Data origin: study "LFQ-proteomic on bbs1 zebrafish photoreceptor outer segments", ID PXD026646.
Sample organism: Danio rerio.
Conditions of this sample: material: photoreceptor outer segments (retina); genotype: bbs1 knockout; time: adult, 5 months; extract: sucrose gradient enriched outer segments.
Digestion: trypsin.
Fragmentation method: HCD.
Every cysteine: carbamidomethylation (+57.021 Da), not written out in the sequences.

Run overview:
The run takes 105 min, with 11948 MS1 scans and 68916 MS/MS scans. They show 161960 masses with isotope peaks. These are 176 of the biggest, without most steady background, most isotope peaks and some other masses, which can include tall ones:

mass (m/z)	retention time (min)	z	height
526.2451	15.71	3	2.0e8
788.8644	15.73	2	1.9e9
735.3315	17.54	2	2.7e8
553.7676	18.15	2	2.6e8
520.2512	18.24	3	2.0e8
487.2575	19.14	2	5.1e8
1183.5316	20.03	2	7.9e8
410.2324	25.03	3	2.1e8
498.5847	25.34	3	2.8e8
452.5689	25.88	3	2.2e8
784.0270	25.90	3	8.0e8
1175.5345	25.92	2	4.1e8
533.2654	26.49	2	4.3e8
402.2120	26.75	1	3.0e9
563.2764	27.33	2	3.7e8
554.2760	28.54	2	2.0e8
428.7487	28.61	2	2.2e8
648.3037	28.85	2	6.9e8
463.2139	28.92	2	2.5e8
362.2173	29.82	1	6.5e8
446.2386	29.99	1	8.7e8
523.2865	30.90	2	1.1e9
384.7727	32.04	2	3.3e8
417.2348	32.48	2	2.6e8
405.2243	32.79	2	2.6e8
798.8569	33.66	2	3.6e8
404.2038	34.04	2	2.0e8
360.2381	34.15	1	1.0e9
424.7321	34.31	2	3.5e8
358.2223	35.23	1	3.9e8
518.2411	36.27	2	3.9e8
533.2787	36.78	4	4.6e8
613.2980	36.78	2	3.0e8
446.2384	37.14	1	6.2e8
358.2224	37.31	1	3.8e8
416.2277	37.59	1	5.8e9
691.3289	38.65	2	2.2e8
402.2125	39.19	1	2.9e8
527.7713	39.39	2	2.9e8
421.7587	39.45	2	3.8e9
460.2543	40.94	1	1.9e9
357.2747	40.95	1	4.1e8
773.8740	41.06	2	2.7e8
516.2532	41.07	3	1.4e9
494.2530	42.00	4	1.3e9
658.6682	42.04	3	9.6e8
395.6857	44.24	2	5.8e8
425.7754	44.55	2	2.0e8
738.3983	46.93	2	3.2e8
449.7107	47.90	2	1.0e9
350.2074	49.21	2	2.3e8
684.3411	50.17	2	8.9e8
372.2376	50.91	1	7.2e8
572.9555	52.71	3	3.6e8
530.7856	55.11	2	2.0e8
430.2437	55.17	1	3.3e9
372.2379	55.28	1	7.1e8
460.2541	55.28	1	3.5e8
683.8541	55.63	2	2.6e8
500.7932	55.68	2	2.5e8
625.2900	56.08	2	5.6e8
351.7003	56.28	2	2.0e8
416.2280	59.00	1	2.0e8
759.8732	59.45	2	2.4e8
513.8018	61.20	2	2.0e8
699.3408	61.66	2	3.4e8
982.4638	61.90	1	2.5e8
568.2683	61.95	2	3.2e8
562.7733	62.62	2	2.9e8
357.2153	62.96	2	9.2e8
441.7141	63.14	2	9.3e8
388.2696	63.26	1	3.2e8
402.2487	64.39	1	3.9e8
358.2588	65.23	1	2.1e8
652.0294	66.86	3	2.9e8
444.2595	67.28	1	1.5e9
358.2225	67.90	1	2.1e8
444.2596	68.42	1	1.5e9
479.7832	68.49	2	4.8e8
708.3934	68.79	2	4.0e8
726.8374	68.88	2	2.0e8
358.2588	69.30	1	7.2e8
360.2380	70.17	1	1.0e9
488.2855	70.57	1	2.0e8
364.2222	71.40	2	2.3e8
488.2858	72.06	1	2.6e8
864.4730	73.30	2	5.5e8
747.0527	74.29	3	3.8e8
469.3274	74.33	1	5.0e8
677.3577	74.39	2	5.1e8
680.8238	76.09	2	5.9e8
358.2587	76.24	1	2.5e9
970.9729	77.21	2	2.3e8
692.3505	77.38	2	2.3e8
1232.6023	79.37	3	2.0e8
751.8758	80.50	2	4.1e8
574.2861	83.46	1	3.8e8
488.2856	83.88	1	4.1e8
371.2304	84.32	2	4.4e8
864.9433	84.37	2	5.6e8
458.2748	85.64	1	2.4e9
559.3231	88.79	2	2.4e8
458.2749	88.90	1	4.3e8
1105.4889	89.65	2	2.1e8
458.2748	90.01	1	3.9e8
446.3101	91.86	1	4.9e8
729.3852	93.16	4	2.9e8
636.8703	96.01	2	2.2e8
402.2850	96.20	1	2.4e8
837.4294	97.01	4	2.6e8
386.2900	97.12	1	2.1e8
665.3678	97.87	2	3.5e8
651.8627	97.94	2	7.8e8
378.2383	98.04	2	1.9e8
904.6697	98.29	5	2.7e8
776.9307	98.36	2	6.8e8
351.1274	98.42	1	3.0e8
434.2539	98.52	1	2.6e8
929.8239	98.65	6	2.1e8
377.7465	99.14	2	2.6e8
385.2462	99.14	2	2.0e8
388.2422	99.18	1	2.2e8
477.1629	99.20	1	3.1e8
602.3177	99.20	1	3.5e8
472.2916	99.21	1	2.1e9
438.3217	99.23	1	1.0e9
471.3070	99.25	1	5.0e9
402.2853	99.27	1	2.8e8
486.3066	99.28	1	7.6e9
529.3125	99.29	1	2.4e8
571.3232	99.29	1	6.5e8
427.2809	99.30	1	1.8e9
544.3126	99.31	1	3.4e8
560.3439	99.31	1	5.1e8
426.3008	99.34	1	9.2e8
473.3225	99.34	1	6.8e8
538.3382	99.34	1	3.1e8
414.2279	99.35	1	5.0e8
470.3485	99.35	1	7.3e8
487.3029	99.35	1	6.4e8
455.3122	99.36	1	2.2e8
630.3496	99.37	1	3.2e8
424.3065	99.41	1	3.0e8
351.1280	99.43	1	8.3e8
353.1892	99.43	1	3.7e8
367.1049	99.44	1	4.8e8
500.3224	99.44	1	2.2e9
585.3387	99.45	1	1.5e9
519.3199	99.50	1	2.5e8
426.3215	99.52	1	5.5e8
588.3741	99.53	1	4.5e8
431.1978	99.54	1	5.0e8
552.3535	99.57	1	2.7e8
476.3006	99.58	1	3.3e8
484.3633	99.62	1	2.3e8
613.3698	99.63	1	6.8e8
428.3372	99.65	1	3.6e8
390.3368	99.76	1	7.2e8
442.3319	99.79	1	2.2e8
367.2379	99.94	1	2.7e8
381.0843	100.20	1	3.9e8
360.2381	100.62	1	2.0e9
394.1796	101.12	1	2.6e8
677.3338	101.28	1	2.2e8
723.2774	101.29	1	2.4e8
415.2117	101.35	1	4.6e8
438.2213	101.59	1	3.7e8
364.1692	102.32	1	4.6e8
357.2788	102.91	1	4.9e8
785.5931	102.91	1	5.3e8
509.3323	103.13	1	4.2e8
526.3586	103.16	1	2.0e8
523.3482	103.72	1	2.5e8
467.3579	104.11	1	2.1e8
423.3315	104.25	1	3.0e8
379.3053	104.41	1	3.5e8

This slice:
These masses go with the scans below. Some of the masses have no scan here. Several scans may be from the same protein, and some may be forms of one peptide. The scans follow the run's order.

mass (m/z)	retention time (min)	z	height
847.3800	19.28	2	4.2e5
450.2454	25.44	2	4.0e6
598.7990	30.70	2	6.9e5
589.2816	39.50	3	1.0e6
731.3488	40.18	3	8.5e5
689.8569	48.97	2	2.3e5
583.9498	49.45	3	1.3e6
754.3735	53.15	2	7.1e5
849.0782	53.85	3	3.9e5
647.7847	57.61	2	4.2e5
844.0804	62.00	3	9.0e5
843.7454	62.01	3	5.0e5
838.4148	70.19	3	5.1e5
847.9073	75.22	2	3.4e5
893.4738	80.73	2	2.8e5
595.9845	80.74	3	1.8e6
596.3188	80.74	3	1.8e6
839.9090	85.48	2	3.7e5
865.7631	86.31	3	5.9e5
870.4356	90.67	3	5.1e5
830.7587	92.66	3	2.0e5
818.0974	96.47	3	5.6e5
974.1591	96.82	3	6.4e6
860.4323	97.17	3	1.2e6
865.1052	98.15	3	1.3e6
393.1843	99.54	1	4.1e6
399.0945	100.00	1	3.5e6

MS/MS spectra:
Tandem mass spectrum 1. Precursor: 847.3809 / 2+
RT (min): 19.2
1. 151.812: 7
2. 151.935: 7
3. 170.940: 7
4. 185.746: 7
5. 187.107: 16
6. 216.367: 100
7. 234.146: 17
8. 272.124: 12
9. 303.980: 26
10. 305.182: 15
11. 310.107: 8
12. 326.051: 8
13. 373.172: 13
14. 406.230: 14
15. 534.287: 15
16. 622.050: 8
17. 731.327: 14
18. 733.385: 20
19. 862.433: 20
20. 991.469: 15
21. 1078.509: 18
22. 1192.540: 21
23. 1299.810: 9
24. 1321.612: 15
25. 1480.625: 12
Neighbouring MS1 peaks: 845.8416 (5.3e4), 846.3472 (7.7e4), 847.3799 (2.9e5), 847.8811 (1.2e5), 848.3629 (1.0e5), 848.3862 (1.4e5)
Peak assignments: 234.15 (y2 +SK), 305.18 (y3 +A), 406.23 (y4 +T), 534.29 (y5 +Q), 733.39 (y7 +AQ), 862.43 (y8 +E), 991.47 (y9 +E), 1078.51 (y10 +S), 1192.54 (y11 +N), 272.12 (b3 +DVG), 373.17 (b4 +T), 731.33 (y14-H2O^2), 187.11 (a2)
Top hit: DVGTENSEEAQQTASK, probability 99%

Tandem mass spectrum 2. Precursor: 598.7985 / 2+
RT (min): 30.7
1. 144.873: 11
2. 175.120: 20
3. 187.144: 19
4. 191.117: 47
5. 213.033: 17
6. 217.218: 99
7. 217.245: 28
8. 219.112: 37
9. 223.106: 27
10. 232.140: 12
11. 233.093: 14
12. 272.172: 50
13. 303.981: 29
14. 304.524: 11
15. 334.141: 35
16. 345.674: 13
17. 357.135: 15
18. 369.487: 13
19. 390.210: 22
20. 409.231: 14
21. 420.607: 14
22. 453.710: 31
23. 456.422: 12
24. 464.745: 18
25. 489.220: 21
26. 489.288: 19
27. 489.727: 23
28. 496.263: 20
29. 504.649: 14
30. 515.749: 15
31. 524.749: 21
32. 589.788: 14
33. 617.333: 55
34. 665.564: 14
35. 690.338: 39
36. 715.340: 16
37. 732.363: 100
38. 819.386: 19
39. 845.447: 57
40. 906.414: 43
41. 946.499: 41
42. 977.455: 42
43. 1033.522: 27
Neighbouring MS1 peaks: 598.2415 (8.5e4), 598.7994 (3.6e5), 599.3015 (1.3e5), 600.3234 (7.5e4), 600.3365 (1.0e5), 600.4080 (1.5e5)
Peak assignments: 175.12 (y1 +R), 390.21 (y3 +QS), 617.33 (y5 +QV), 732.36 (y6 +D), 845.45 (y7 +L), 946.50 (y8 +T), 1033.52 (y9 +S), 715.34 (y6-NH3), 464.75 (y8-H2O^2), 233.09 (b2-H2O), 334.14 (b3-H2O), 223.11 (a2), 589.79 (precursor-H2O^2)
Top hit: YSTLDQVQSR, probability 99%

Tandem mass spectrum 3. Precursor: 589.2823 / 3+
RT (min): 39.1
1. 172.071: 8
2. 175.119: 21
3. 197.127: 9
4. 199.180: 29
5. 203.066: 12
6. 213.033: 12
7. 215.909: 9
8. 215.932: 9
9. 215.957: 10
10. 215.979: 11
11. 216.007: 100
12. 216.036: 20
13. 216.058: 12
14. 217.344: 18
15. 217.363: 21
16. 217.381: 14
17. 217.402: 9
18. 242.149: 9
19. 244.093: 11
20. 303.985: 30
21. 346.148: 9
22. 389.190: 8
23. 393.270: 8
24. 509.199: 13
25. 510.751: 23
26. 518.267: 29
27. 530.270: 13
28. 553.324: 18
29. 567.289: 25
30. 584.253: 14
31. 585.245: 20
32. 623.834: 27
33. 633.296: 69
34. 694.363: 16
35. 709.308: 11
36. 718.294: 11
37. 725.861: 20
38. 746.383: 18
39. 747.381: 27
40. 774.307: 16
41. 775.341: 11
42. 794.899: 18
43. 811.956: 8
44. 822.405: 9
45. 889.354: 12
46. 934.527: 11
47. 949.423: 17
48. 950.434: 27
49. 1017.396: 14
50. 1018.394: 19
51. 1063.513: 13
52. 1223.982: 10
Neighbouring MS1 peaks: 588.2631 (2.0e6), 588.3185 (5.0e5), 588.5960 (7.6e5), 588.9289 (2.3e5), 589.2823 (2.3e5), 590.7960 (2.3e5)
Peak assignments: 175.12 (y1 +R), 553.32 (y4 +HQI), 510.75 (y8^2), 567.29 (y9^2 +L), 623.83 (y10^2 +I), 725.86 (y12^2 +GM[+15.9949])
Top hit: [+42.0106]-ASDGM[+15.9949]ILTNHDHQIR, probability 90%

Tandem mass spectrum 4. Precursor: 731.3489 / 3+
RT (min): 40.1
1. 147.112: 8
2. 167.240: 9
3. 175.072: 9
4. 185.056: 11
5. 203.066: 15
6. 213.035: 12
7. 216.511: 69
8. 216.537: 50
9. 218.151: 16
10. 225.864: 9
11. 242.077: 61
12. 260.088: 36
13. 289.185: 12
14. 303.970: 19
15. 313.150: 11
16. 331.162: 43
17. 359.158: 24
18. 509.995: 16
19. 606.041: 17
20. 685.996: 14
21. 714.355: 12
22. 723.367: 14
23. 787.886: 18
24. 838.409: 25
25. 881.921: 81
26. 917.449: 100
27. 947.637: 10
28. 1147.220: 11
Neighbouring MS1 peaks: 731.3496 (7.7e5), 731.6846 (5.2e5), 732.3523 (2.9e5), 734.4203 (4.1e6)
Peak assignments: 147.11 (y1 +K), 218.15 (y2 +A), 289.19 (y3 +A), 723.37 (y15^2), 787.89 (y16^2 +E), 838.41 (y17^2 +T), 881.92 (y18^2 +S), 917.45 (y19^2 +A), 203.07 (b2 +DS), 260.09 (b3 +G), 359.16 (b4 +V), 714.36 (y15-H2O^2), 185.06 (b2-H2O), 242.08 (b3-H2O), 175.07 (a2), 331.16 (a4)
Top hit: DSGVASTEDSSSSHITAASIAAK, probability 90%

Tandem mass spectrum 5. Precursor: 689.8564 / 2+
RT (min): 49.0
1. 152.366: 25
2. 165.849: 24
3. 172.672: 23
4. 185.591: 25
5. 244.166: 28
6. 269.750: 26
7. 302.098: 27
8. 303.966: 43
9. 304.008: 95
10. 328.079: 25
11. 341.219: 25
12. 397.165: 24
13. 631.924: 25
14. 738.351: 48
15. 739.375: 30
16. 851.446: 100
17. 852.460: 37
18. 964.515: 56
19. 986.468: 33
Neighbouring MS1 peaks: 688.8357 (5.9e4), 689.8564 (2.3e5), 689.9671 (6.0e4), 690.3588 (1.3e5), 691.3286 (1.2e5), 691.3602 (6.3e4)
Peak assignments: 738.35 (y8), 851.45 (y9 +L), 964.52 (y10 +I), 302.10 (b3 +EGD), 397.17 (b4-H2O)
Top hit: EGDLILSSSSGSVK, probability 90%

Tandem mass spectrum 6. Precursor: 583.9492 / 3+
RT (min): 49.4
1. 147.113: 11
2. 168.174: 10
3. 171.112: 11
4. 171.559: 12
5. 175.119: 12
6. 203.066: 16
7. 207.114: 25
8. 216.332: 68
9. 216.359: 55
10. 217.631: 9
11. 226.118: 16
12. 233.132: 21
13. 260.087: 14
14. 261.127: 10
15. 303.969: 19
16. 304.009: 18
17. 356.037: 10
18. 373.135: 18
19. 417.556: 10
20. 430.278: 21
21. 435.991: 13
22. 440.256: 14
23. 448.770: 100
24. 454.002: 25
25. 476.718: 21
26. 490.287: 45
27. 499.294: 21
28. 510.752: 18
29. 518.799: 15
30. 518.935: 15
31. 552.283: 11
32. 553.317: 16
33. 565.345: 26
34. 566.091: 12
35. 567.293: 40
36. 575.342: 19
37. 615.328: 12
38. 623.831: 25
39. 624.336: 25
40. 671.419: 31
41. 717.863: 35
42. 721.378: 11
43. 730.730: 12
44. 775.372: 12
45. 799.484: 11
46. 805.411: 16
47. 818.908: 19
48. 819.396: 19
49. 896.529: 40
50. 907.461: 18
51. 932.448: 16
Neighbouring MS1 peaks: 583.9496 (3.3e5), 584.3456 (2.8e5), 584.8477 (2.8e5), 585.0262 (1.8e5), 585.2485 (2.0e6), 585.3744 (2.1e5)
Against scan 3, the neutral mass is about 16.00 Da lighter. The peaks in common include scan 3's y1, y4, y8^2, y9^2 and y10^2. Shifted by that mass, divided by the ion's charge: that scan's y12^2 to 717.86.
Peak assignments: 175.12 (y1 +R), 553.32 (y4 +HQI), 805.41 (y6 +HD), 510.75 (y8^2 +TN), 567.29 (y9^2 +L), 623.83 (y10^2 +I), 717.86 (y12^2 +GM), 775.37 (y13^2 +D), 818.91 (y14^2 +S), 373.14 (b4), 615.33 (y10-NH3^2), 260.09 (int SDG), 624.34 (y10^2+i)
Top hit: [+42.0106]-ASDGMILTNHDHQIR, probability 99%

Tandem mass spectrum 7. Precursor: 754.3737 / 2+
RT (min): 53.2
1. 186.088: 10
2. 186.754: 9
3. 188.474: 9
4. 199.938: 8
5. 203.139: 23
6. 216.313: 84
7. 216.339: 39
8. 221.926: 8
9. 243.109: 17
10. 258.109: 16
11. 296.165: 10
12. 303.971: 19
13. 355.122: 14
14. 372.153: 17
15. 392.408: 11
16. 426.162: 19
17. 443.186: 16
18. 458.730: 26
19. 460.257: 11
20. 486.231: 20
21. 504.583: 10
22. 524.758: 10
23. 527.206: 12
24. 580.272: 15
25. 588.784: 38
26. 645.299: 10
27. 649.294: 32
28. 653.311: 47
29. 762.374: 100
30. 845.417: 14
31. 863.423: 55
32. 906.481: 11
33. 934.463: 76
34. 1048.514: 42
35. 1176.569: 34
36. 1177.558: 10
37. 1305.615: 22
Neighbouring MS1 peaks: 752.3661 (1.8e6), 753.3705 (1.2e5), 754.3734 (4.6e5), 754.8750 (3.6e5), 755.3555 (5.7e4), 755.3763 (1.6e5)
Peak assignments: 203.14 (y2 +AL), 486.23 (b4), 649.29 (b5 +Y), 762.37 (b6 +L), 863.42 (b7 +T), 934.46 (b8 +A), 1048.51 (b9 +N), 524.76 (b9^2), 1176.57 (b10 +Q), 588.78 (b10^2), 1305.62 (b11 +E), 653.31 (b11^2), 845.42 (b7-H2O), 458.73 (b8-H2O^2), 580.27 (b10-NH3^2), 186.09 (int AN), 243.11 (int NQ), 258.11 (int QE), 372.15 (int NQE), 443.19 (int ANQE)
Top hit: RAEEYLTANQEAL, probability 99%

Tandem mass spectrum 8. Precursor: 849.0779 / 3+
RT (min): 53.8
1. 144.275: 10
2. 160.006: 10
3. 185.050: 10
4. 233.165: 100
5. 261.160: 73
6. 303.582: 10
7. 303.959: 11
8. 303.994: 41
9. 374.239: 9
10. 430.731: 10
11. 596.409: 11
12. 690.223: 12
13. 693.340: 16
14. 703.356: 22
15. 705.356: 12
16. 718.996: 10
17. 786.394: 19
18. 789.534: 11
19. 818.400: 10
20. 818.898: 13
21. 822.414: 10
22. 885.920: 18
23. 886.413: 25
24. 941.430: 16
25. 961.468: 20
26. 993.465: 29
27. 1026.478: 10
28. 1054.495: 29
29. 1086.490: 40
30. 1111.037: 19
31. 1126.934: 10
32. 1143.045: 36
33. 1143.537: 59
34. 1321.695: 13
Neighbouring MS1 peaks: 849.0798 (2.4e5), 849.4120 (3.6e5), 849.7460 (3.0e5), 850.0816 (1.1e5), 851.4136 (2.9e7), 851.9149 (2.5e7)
Peak assignments: 703.36 (y6), 693.34 (y12^2), 885.92 (y16^2), 993.47 (y18^2 +SQ), 1086.49 (y20^2 +GE), 1143.05 (y21^2 +I), 261.16 (b2 +FI), 374.24 (b3 +I), 786.39 (y7-CH4SO), 941.43 (y17-NH3^2), 1111.04 (y21-CH4SO^2), 1143.54 (b11-NH3), 961.47 (b18-H2O^2), 1054.50 (b20-NH3^2), 233.17 (a2)
Top hit: FIIGESQAGEQPTHTVM[+15.9949]PGQVM[+15.9949]R, probability 90%

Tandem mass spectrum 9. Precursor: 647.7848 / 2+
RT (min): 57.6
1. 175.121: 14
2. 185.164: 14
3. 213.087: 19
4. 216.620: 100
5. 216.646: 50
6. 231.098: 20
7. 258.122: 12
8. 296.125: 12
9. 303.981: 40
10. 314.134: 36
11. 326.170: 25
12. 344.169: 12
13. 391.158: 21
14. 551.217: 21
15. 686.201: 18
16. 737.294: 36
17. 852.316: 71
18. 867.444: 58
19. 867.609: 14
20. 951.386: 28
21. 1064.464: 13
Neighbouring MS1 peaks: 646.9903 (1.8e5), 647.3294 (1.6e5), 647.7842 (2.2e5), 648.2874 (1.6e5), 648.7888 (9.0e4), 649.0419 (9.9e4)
Peak assignments: 551.22 (y4), 737.29 (y5 +W), 852.32 (y6 +D), 951.39 (y7 +V), 1064.46 (y8 +L), 231.10 (b2 +ET), 213.09 (b2-H2O), 326.17 (b3-H2O)
Top hit: ETLVDWCDEK, probability 99%

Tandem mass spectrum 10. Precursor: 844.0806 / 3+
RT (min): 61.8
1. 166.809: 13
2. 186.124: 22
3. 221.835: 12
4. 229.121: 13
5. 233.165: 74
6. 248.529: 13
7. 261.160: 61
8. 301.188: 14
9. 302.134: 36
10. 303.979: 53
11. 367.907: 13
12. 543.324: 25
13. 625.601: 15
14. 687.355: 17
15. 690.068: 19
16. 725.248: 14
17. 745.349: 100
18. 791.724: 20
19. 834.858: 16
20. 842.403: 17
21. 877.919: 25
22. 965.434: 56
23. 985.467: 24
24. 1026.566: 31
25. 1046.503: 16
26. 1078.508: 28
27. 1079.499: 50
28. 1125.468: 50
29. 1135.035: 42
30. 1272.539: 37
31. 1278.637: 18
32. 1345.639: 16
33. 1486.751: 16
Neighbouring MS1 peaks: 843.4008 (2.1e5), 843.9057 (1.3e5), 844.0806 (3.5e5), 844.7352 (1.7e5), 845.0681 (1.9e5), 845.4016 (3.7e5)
Peak assignments: 687.36 (y6), 842.40 (y15^2), 877.92 (y16^2 +A), 985.47 (y18^2 +SQ), 1078.51 (y20^2 +GE), 1135.04 (y21^2 +I), 261.16 (b2 +FI), 1046.50 (y20-CH4SO^2), 233.17 (a2)
Top hit: FIIGESQAGEQPTHTVM[+15.9949]PGQVMR picked at isotope +1, probability 90%

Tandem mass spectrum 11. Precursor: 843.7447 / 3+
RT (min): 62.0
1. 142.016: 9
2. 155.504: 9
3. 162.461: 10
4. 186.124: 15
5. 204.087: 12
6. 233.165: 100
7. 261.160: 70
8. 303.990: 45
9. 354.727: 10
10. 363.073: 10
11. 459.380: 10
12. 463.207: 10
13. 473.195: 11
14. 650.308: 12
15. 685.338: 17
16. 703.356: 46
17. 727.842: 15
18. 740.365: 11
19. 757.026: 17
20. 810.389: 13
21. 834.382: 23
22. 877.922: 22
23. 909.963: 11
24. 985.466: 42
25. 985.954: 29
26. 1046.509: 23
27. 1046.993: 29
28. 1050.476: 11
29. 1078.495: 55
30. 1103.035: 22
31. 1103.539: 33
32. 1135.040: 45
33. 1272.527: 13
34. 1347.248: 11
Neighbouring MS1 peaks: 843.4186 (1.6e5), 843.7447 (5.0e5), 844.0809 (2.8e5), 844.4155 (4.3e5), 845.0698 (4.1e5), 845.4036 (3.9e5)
Against scan 8, the neutral mass is about 16.00 Da lighter. The peaks in common include that scan's b2 and y6. Moved by the same mass, divided by the ion's charge: that scan's y12^2 to 685.34, y16^2 to 877.92, y18^2 to 985.47, y20^2 to 1078.50, y21^2 to 1135.04.
Peak assignments: 703.36 (y6), 685.34 (y12^2), 877.92 (y16^2), 985.47 (y18^2 +SQ), 1078.50 (y20^2 +GE), 1135.04 (y21^2 +I), 757.03 (y21^3), 261.16 (b2 +FI), 740.37 (y13-H2O^2), 1103.04 (y21-CH4SO^2), 233.17 (a2), 1103.54 (y21-CH4SO^2+i)
Top hit: FIIGESQAGEQPTHTVMPGQVM[+15.9949]R, probability 90%

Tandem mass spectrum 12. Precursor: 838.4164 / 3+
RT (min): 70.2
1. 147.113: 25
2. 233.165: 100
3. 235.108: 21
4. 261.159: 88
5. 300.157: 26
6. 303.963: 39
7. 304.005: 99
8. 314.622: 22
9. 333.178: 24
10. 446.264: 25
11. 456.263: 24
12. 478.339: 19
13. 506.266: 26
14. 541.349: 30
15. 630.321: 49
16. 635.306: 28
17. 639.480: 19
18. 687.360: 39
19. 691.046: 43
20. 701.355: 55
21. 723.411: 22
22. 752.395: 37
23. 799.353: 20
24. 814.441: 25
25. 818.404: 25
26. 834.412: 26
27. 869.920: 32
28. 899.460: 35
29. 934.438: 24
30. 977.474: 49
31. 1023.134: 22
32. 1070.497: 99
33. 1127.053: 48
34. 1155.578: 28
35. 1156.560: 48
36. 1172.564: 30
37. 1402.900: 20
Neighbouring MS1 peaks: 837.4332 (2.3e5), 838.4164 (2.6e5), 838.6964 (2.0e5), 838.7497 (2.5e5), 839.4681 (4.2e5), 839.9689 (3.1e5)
Relative to scan 11, the neutral mass is about 15.98 Da lighter. Shared peaks include that scan's b2. Moved by the same mass, divided by the ion's charge: that scan's y6 to 687.36, y16^2 to 869.92, y18^2 to 977.47, y20^2 to 1070.50, y21^2 to 1127.05.
Peak assignments: 687.36 (y6), 818.40 (y7 +M), 1155.58 (y10 +HTV), 834.41 (y15^2), 869.92 (y16^2 +A), 977.47 (y18^2 +SQ), 1070.50 (y20^2 +GE), 1127.05 (y21^2 +I), 261.16 (b2 +FI), 233.17 (a2), 300.16 (int IGE)
Top hit: FIIGESQAGEQPTHTVMPGQVMR, probability 90%

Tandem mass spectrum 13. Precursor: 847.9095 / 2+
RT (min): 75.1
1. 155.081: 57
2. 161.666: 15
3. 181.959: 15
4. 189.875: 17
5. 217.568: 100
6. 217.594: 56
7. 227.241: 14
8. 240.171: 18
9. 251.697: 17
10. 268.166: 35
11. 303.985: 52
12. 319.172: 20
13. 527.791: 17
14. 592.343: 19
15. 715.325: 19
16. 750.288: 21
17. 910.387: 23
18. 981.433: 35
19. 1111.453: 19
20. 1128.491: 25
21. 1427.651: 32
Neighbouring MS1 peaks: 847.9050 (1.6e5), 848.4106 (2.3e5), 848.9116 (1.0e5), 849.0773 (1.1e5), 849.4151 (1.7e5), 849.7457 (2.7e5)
Peak assignments: 319.17 (y3 +GSR), 910.39 (y8), 981.43 (y9 +A), 1128.49 (y10 +F), 1427.65 (y13 +PTT), 155.08 (b2 +PG), 268.17 (b3 +L), 1111.45 (y10-NH3), 240.17 (a3)
Top hit: PGLPTTFATLDM[+15.9949]DGSR, probability 90%

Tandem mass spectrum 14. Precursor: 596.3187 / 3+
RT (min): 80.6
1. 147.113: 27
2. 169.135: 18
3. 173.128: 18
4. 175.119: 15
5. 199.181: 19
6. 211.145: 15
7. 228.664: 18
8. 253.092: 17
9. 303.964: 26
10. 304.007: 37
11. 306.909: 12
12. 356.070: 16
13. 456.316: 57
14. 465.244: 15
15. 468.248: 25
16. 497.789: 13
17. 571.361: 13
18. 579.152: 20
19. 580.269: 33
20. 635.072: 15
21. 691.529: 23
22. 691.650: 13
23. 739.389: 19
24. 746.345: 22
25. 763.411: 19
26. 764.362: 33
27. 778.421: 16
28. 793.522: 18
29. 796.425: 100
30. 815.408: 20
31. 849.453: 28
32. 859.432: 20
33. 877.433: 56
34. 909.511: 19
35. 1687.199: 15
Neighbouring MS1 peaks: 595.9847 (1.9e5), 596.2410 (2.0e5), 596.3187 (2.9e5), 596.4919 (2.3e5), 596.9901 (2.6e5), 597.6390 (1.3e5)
Peak assignments: 147.11 (y1 +K), 468.25 (y4 +SAY), 739.39 (y7 +GTI), 796.43 (y8 +G), 909.51 (y9 +L), 465.24 (b4), 580.27 (b5 +D), 764.36 (b7 +PS), 877.43 (b8 +L), 778.42 (y8-H2O), 746.35 (b7-H2O), 859.43 (b8-H2O), 849.45 (a8), 253.09 (int HD)
Top hit: DLVHDPSLLGGTISAYK picked at isotope +1, probability 99%

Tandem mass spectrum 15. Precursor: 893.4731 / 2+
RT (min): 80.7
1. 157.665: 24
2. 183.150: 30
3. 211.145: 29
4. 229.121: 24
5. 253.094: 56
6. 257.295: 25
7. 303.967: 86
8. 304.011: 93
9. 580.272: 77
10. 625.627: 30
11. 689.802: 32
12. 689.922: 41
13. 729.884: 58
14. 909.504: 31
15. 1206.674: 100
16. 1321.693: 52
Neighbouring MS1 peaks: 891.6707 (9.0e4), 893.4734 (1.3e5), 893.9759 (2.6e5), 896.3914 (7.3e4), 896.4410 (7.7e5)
Peak assignments: 909.50 (y9), 1206.67 (y12 +PSL), 1321.69 (y13 +D), 729.88 (y14^2 +H), 229.12 (b2 +DL), 580.27 (b5 +VHD), 253.09 (int HD)
Top hit: DLVHDPSLLGGTISAYK, probability 90%

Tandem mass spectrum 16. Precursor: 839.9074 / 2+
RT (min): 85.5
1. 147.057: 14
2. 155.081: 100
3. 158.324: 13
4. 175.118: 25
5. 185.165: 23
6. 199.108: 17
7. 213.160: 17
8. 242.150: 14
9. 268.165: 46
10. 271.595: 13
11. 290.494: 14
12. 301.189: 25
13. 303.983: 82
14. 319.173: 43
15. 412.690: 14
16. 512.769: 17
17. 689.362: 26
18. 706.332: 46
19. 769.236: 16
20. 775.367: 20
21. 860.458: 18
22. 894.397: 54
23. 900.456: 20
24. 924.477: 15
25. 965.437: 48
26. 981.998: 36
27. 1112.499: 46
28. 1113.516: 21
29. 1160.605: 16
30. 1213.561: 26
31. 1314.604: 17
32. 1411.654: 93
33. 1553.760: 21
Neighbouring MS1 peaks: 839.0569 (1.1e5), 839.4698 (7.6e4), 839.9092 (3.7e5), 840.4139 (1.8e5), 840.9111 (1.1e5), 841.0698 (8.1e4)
Compared with scan 13, the neutral mass is about 16.00 Da lighter. Shared peaks include scan 13's b2, b3 and y3. Moved by the same mass: that scan's y8 to 894.40, y9 to 965.44, y10 to 1112.50, y13 to 1411.65.
Peak assignments: 175.12 (y1 +R), 319.17 (y3 +GS), 894.40 (y8), 965.44 (y9 +A), 1112.50 (y10 +F), 1213.56 (y11 +T), 1314.60 (y12 +T), 1411.65 (y13 +P), 706.33 (y13^2), 155.08 (b2 +PG), 268.17 (b3 +L), 199.11 (int PT)
Top hit: PGLPTTFATLDMDGSR, probability 99%

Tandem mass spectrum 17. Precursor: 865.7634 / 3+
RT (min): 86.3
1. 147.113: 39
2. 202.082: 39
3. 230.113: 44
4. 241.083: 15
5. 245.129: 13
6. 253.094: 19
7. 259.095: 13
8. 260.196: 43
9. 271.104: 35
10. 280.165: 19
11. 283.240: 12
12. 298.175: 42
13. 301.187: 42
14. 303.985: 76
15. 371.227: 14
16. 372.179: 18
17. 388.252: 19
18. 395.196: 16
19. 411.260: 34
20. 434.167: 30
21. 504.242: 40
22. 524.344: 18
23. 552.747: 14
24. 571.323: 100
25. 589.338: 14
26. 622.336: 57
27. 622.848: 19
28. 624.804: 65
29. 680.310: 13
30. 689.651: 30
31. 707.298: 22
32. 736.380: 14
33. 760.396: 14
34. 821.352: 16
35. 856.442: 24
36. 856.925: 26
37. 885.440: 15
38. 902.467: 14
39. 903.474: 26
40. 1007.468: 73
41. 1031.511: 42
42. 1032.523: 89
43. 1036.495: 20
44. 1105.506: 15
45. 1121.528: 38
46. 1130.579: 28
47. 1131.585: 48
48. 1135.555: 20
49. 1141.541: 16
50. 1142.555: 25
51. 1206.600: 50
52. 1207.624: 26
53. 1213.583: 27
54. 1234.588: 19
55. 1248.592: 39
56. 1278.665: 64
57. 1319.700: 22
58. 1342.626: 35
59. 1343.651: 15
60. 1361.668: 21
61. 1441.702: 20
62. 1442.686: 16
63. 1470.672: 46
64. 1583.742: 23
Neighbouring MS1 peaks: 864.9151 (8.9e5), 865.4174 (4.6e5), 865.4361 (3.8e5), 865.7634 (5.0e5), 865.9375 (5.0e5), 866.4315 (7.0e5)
Peak assignments: 147.11 (y1 +K), 301.19 (y3 +PG), 1007.47 (y9), 504.24 (y9^2), 1121.53 (y10 +N), 1234.59 (y11 +L), 245.13 (b2 +FP), 760.40 (b7), 1248.59 (b12), 1361.67 (b13 +L), 552.75 (y10-NH3^2), 1343.65 (b13-H2O)
Top hit: FPVVAVM[+15.9949]STGNELLNPEDDLHPGK, probability 90%

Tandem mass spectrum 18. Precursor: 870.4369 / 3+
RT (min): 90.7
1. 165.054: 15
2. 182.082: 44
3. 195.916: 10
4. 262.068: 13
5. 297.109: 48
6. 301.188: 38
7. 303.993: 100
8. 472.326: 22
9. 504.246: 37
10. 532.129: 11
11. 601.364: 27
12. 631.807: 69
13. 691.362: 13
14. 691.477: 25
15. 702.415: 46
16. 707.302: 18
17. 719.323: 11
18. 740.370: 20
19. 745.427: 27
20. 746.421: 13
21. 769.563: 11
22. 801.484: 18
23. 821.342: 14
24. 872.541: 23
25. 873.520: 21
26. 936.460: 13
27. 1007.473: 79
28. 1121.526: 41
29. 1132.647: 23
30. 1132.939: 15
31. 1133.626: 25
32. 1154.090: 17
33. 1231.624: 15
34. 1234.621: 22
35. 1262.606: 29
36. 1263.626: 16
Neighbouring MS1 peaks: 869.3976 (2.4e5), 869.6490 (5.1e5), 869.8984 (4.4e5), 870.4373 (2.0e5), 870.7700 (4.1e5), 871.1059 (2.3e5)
Peak assignments: 301.19 (y3 +PGK), 1007.47 (y9), 504.25 (y9^2), 1121.53 (y10 +N), 1234.62 (y11 +L), 1231.62 (y23^2), 1262.61 (b12), 707.30 (int PEDDLH)
Top hit: FPVIAVM[+15.9949]STGNELLNPEDDLHPGK, probability 90%

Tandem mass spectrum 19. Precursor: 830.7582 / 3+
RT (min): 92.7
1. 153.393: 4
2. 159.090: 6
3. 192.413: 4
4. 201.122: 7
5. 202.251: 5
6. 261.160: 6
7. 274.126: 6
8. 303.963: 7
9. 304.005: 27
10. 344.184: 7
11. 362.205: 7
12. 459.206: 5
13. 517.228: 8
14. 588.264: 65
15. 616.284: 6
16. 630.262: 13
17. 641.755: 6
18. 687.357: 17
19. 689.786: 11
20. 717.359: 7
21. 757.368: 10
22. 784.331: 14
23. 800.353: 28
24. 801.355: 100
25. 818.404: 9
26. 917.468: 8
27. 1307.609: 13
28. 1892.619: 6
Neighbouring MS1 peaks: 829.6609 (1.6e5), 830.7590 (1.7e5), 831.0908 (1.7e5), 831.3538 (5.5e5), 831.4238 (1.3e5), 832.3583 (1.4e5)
Peak assignments: 687.36 (y6), 344.18 (y6^2), 818.40 (y7 +M), 917.47 (y8 +V), 261.16 (b2 +FI)
Top hit: FIIGESQAGEQPTLTVMPGQVMR picked at isotope +1, probability 60%

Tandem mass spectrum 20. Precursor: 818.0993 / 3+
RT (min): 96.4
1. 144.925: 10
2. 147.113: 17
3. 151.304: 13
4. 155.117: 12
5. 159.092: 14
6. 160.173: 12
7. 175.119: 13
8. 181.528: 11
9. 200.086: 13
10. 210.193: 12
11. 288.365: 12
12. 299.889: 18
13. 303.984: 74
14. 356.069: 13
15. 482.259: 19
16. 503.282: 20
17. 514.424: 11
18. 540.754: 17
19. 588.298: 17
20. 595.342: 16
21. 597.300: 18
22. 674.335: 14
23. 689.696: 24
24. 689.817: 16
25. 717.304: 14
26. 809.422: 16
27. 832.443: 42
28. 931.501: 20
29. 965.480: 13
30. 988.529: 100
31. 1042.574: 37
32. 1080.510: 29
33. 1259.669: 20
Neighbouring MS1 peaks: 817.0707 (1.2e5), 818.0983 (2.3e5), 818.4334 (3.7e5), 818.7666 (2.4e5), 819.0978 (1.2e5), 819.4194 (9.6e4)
Peak assignments: 147.11 (y1 +K), 503.28 (y4 +EVQ), 832.44 (y7 +TEV), 931.50 (y8 +V), 988.53 (y9 +G), 1259.67 (y12 +ATV), 1080.51 (b11), 540.75 (b11^2), 597.30 (b12^2 +L), 588.30 (b12-H2O^2), 674.34 (b14-H2O^2)
Top hit: GTHMGPSEIGLLATVGVTEVEVQK, probability 90%

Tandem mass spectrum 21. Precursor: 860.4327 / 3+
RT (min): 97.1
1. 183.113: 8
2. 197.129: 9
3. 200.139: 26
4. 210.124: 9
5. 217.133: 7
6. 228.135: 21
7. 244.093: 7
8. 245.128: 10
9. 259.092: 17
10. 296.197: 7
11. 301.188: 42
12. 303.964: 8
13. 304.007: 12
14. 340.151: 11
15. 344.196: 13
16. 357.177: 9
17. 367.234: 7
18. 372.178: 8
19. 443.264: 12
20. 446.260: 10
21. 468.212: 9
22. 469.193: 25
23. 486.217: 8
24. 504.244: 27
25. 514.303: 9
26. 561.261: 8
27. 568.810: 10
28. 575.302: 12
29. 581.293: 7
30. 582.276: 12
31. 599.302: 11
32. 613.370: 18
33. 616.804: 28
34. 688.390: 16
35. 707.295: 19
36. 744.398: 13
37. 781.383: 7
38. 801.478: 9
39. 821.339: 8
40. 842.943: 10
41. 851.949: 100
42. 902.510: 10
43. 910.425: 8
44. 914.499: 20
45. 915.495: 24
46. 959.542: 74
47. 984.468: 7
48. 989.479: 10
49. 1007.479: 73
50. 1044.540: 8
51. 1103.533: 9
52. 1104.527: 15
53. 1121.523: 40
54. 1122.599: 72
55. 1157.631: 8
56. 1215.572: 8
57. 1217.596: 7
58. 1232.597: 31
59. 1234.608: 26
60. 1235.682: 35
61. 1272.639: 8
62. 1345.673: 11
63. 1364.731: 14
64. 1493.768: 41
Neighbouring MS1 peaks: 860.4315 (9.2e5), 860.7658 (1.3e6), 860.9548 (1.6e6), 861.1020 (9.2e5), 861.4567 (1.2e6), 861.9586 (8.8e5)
Compared with scan 17, this peptide measures about 15.99 Da lighter. Shared peaks include that scan's b2, y3, y9, y9^2, y10 and y11. Shifted by that mass: scan 17's b12 to 1232.60, b13 to 1345.67.
Peak assignments: 301.19 (y3 +PGK), 781.38 (y7), 910.43 (y8 +E), 1007.48 (y9 +P), 504.24 (y9^2), 1121.52 (y10 +N), 561.26 (y10^2), 1234.61 (y11 +L), 245.13 (b2 +FP), 344.20 (b3 +V), 443.26 (b4 +V), 514.30 (b5 +A), 613.37 (b6 +V), 1232.60 (b12), 1345.67 (b13 +L), 1215.57 (b12-NH3), 217.13 (a2), 296.20 (int PVV), 367.23 (int PVVA), 707.30 (int PEDDLH)
Top hit: FPVVAVMSTGNELLNPEDDLHPGK, probability 99%
Likely co-fragmented peptide: QVEELYGTLLELGEK/2 at m/z 860.95, with 228.14 (b2), 357.18 (b3), 446.26 (y4), 486.22 (b4), 575.30 (y5), 599.30 (b5), 688.39 (y6), 959.54 (y9), 1122.60 (y10), 1235.68 (y11), 1364.73 (y12), 1493.77 (y13)

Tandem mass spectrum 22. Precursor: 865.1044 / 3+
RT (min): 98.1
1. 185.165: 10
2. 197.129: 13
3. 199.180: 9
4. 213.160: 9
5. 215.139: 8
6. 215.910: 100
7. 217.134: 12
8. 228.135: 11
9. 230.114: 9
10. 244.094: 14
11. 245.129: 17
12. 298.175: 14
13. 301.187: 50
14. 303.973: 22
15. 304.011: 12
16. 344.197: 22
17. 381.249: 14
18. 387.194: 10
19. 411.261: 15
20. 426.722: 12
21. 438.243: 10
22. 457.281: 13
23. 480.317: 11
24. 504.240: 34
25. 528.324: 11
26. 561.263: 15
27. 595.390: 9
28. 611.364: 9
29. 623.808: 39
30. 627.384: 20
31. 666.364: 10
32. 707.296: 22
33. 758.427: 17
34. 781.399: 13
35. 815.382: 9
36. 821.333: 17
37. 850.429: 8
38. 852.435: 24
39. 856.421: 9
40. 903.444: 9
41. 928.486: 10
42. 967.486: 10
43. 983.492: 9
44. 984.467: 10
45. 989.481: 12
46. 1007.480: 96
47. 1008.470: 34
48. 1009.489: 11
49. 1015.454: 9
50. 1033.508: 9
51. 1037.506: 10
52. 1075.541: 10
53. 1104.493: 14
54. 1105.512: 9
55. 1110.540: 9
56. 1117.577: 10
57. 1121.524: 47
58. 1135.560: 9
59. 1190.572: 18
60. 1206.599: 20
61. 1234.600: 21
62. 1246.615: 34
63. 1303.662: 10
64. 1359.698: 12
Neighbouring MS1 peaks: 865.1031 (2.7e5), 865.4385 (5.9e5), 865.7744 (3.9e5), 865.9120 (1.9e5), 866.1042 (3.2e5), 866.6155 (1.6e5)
Compared with scan 18, this peptide measures about 16.00 Da lighter. Shared peaks include that scan's y3, y9, y9^2, y10 and y11. Shifted by that mass: scan 18's b12 to 1246.62.
Peak assignments: 301.19 (y3 +PGK), 438.24 (y4 +H), 666.36 (y6 +DL), 781.40 (y7 +D), 1007.48 (y9 +PE), 504.24 (y9^2), 1121.52 (y10 +N), 561.26 (y10^2), 1234.60 (y11 +L), 1033.51 (y19^2), 245.13 (b2 +FP), 344.20 (b3 +V), 457.28 (b4 +I), 528.32 (b5 +A), 627.38 (b6 +V), 758.43 (b7 +M), 1117.58 (b11), 1246.62 (b12 +E), 1359.70 (b13 +L), 989.48 (y9-H2O), 1104.49 (y10-NH3), 815.38 (y15-H2O^2), 928.49 (b9-H2O), 217.13 (a2), 185.17 (int VI-CO), 197.13 (int PV), 213.16 (int VI), 228.14 (int LN), 244.09 (int NE), 381.25 (int PVIA), 480.32 (int PVIAV), 707.30 (int PEDDLH)
Top hit: FPVIAVMSTGNELLNPEDDLHPGK, probability 95%

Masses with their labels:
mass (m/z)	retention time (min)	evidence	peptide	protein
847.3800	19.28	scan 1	DVGTENSEEAQQTASK	ppp2r5d
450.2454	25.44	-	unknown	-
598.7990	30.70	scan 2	YSTLDQVQSR	a variant or close relative of gphnb
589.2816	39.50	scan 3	[+42.0106]-ASDGM[+15.9949]ILTNHDHQIR	gphnb
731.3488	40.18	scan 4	DSGVASTEDSSSSHITAASIAAK	gphnb
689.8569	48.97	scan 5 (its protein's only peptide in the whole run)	EGDLILSSSSGSVK	amer2 (rests on one peptide)
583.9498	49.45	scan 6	[+42.0106]-ASDGMILTNHDHQIR	gphnb
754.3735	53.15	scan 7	RAEEYLTANQEAL	ppp2r5d
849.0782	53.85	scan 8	FIIGESQAGEQPTHTVM[+15.9949]PGQVM[+15.9949]R	gphnb
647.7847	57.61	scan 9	ETLVDWCDEK	gphnb
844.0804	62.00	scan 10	FIIGESQAGEQPTHTVM[+15.9949]PGQVMR picked at isotope +1	gphnb
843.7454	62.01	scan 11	FIIGESQAGEQPTHTVMPGQVM[+15.9949]R	gphnb
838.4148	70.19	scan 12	FIIGESQAGEQPTHTVMPGQVMR	gphnb
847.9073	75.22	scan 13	PGLPTTFATLDM[+15.9949]DGSR	gphnb
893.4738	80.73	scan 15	DLVHDPSLLGGTISAYK	gphnb
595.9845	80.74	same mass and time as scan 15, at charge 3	DLVHDPSLLGGTISAYK	gphnb
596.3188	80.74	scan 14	DLVHDPSLLGGTISAYK picked at isotope +1	gphnb
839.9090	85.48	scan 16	PGLPTTFATLDMDGSR	gphnb
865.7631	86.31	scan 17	FPVVAVM[+15.9949]STGNELLNPEDDLHPGK	a variant or close relative of gphnb
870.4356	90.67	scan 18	FPVIAVM[+15.9949]STGNELLNPEDDLHPGK	gphnb
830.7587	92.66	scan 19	FIIGESQAGEQPTLTVMPGQVMR picked at isotope +1 (uncertain)	a variant or close relative of gphnb, if the peptide is right
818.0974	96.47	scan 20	GTHMGPSEIGLLATVGVTEVEVQK	gphnb
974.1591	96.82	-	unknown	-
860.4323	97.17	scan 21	FPVVAVMSTGNELLNPEDDLHPGK	a variant or close relative of gphnb
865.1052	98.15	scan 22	FPVIAVMSTGNELLNPEDDLHPGK	gphnb
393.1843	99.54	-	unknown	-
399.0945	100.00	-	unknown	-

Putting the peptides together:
- Scans 1 and 7: 2 peptides of Serine/threonine protein phosphatase 2A regulatory subunit (ppp2r5d, Q6NWX4). These scans cover residues 29-44 and 589-601 of its 601 residues.
- Scans 2, 3, 4, 6, 8, 9, 10, 11, 12, 13, 14, 15, 16, 17, 18, 20, 21 and 22: 10 peptides of Gephyrin (gphnb, A0A8M9PSF7) or of its close relatives. Scan 19 may belong here too.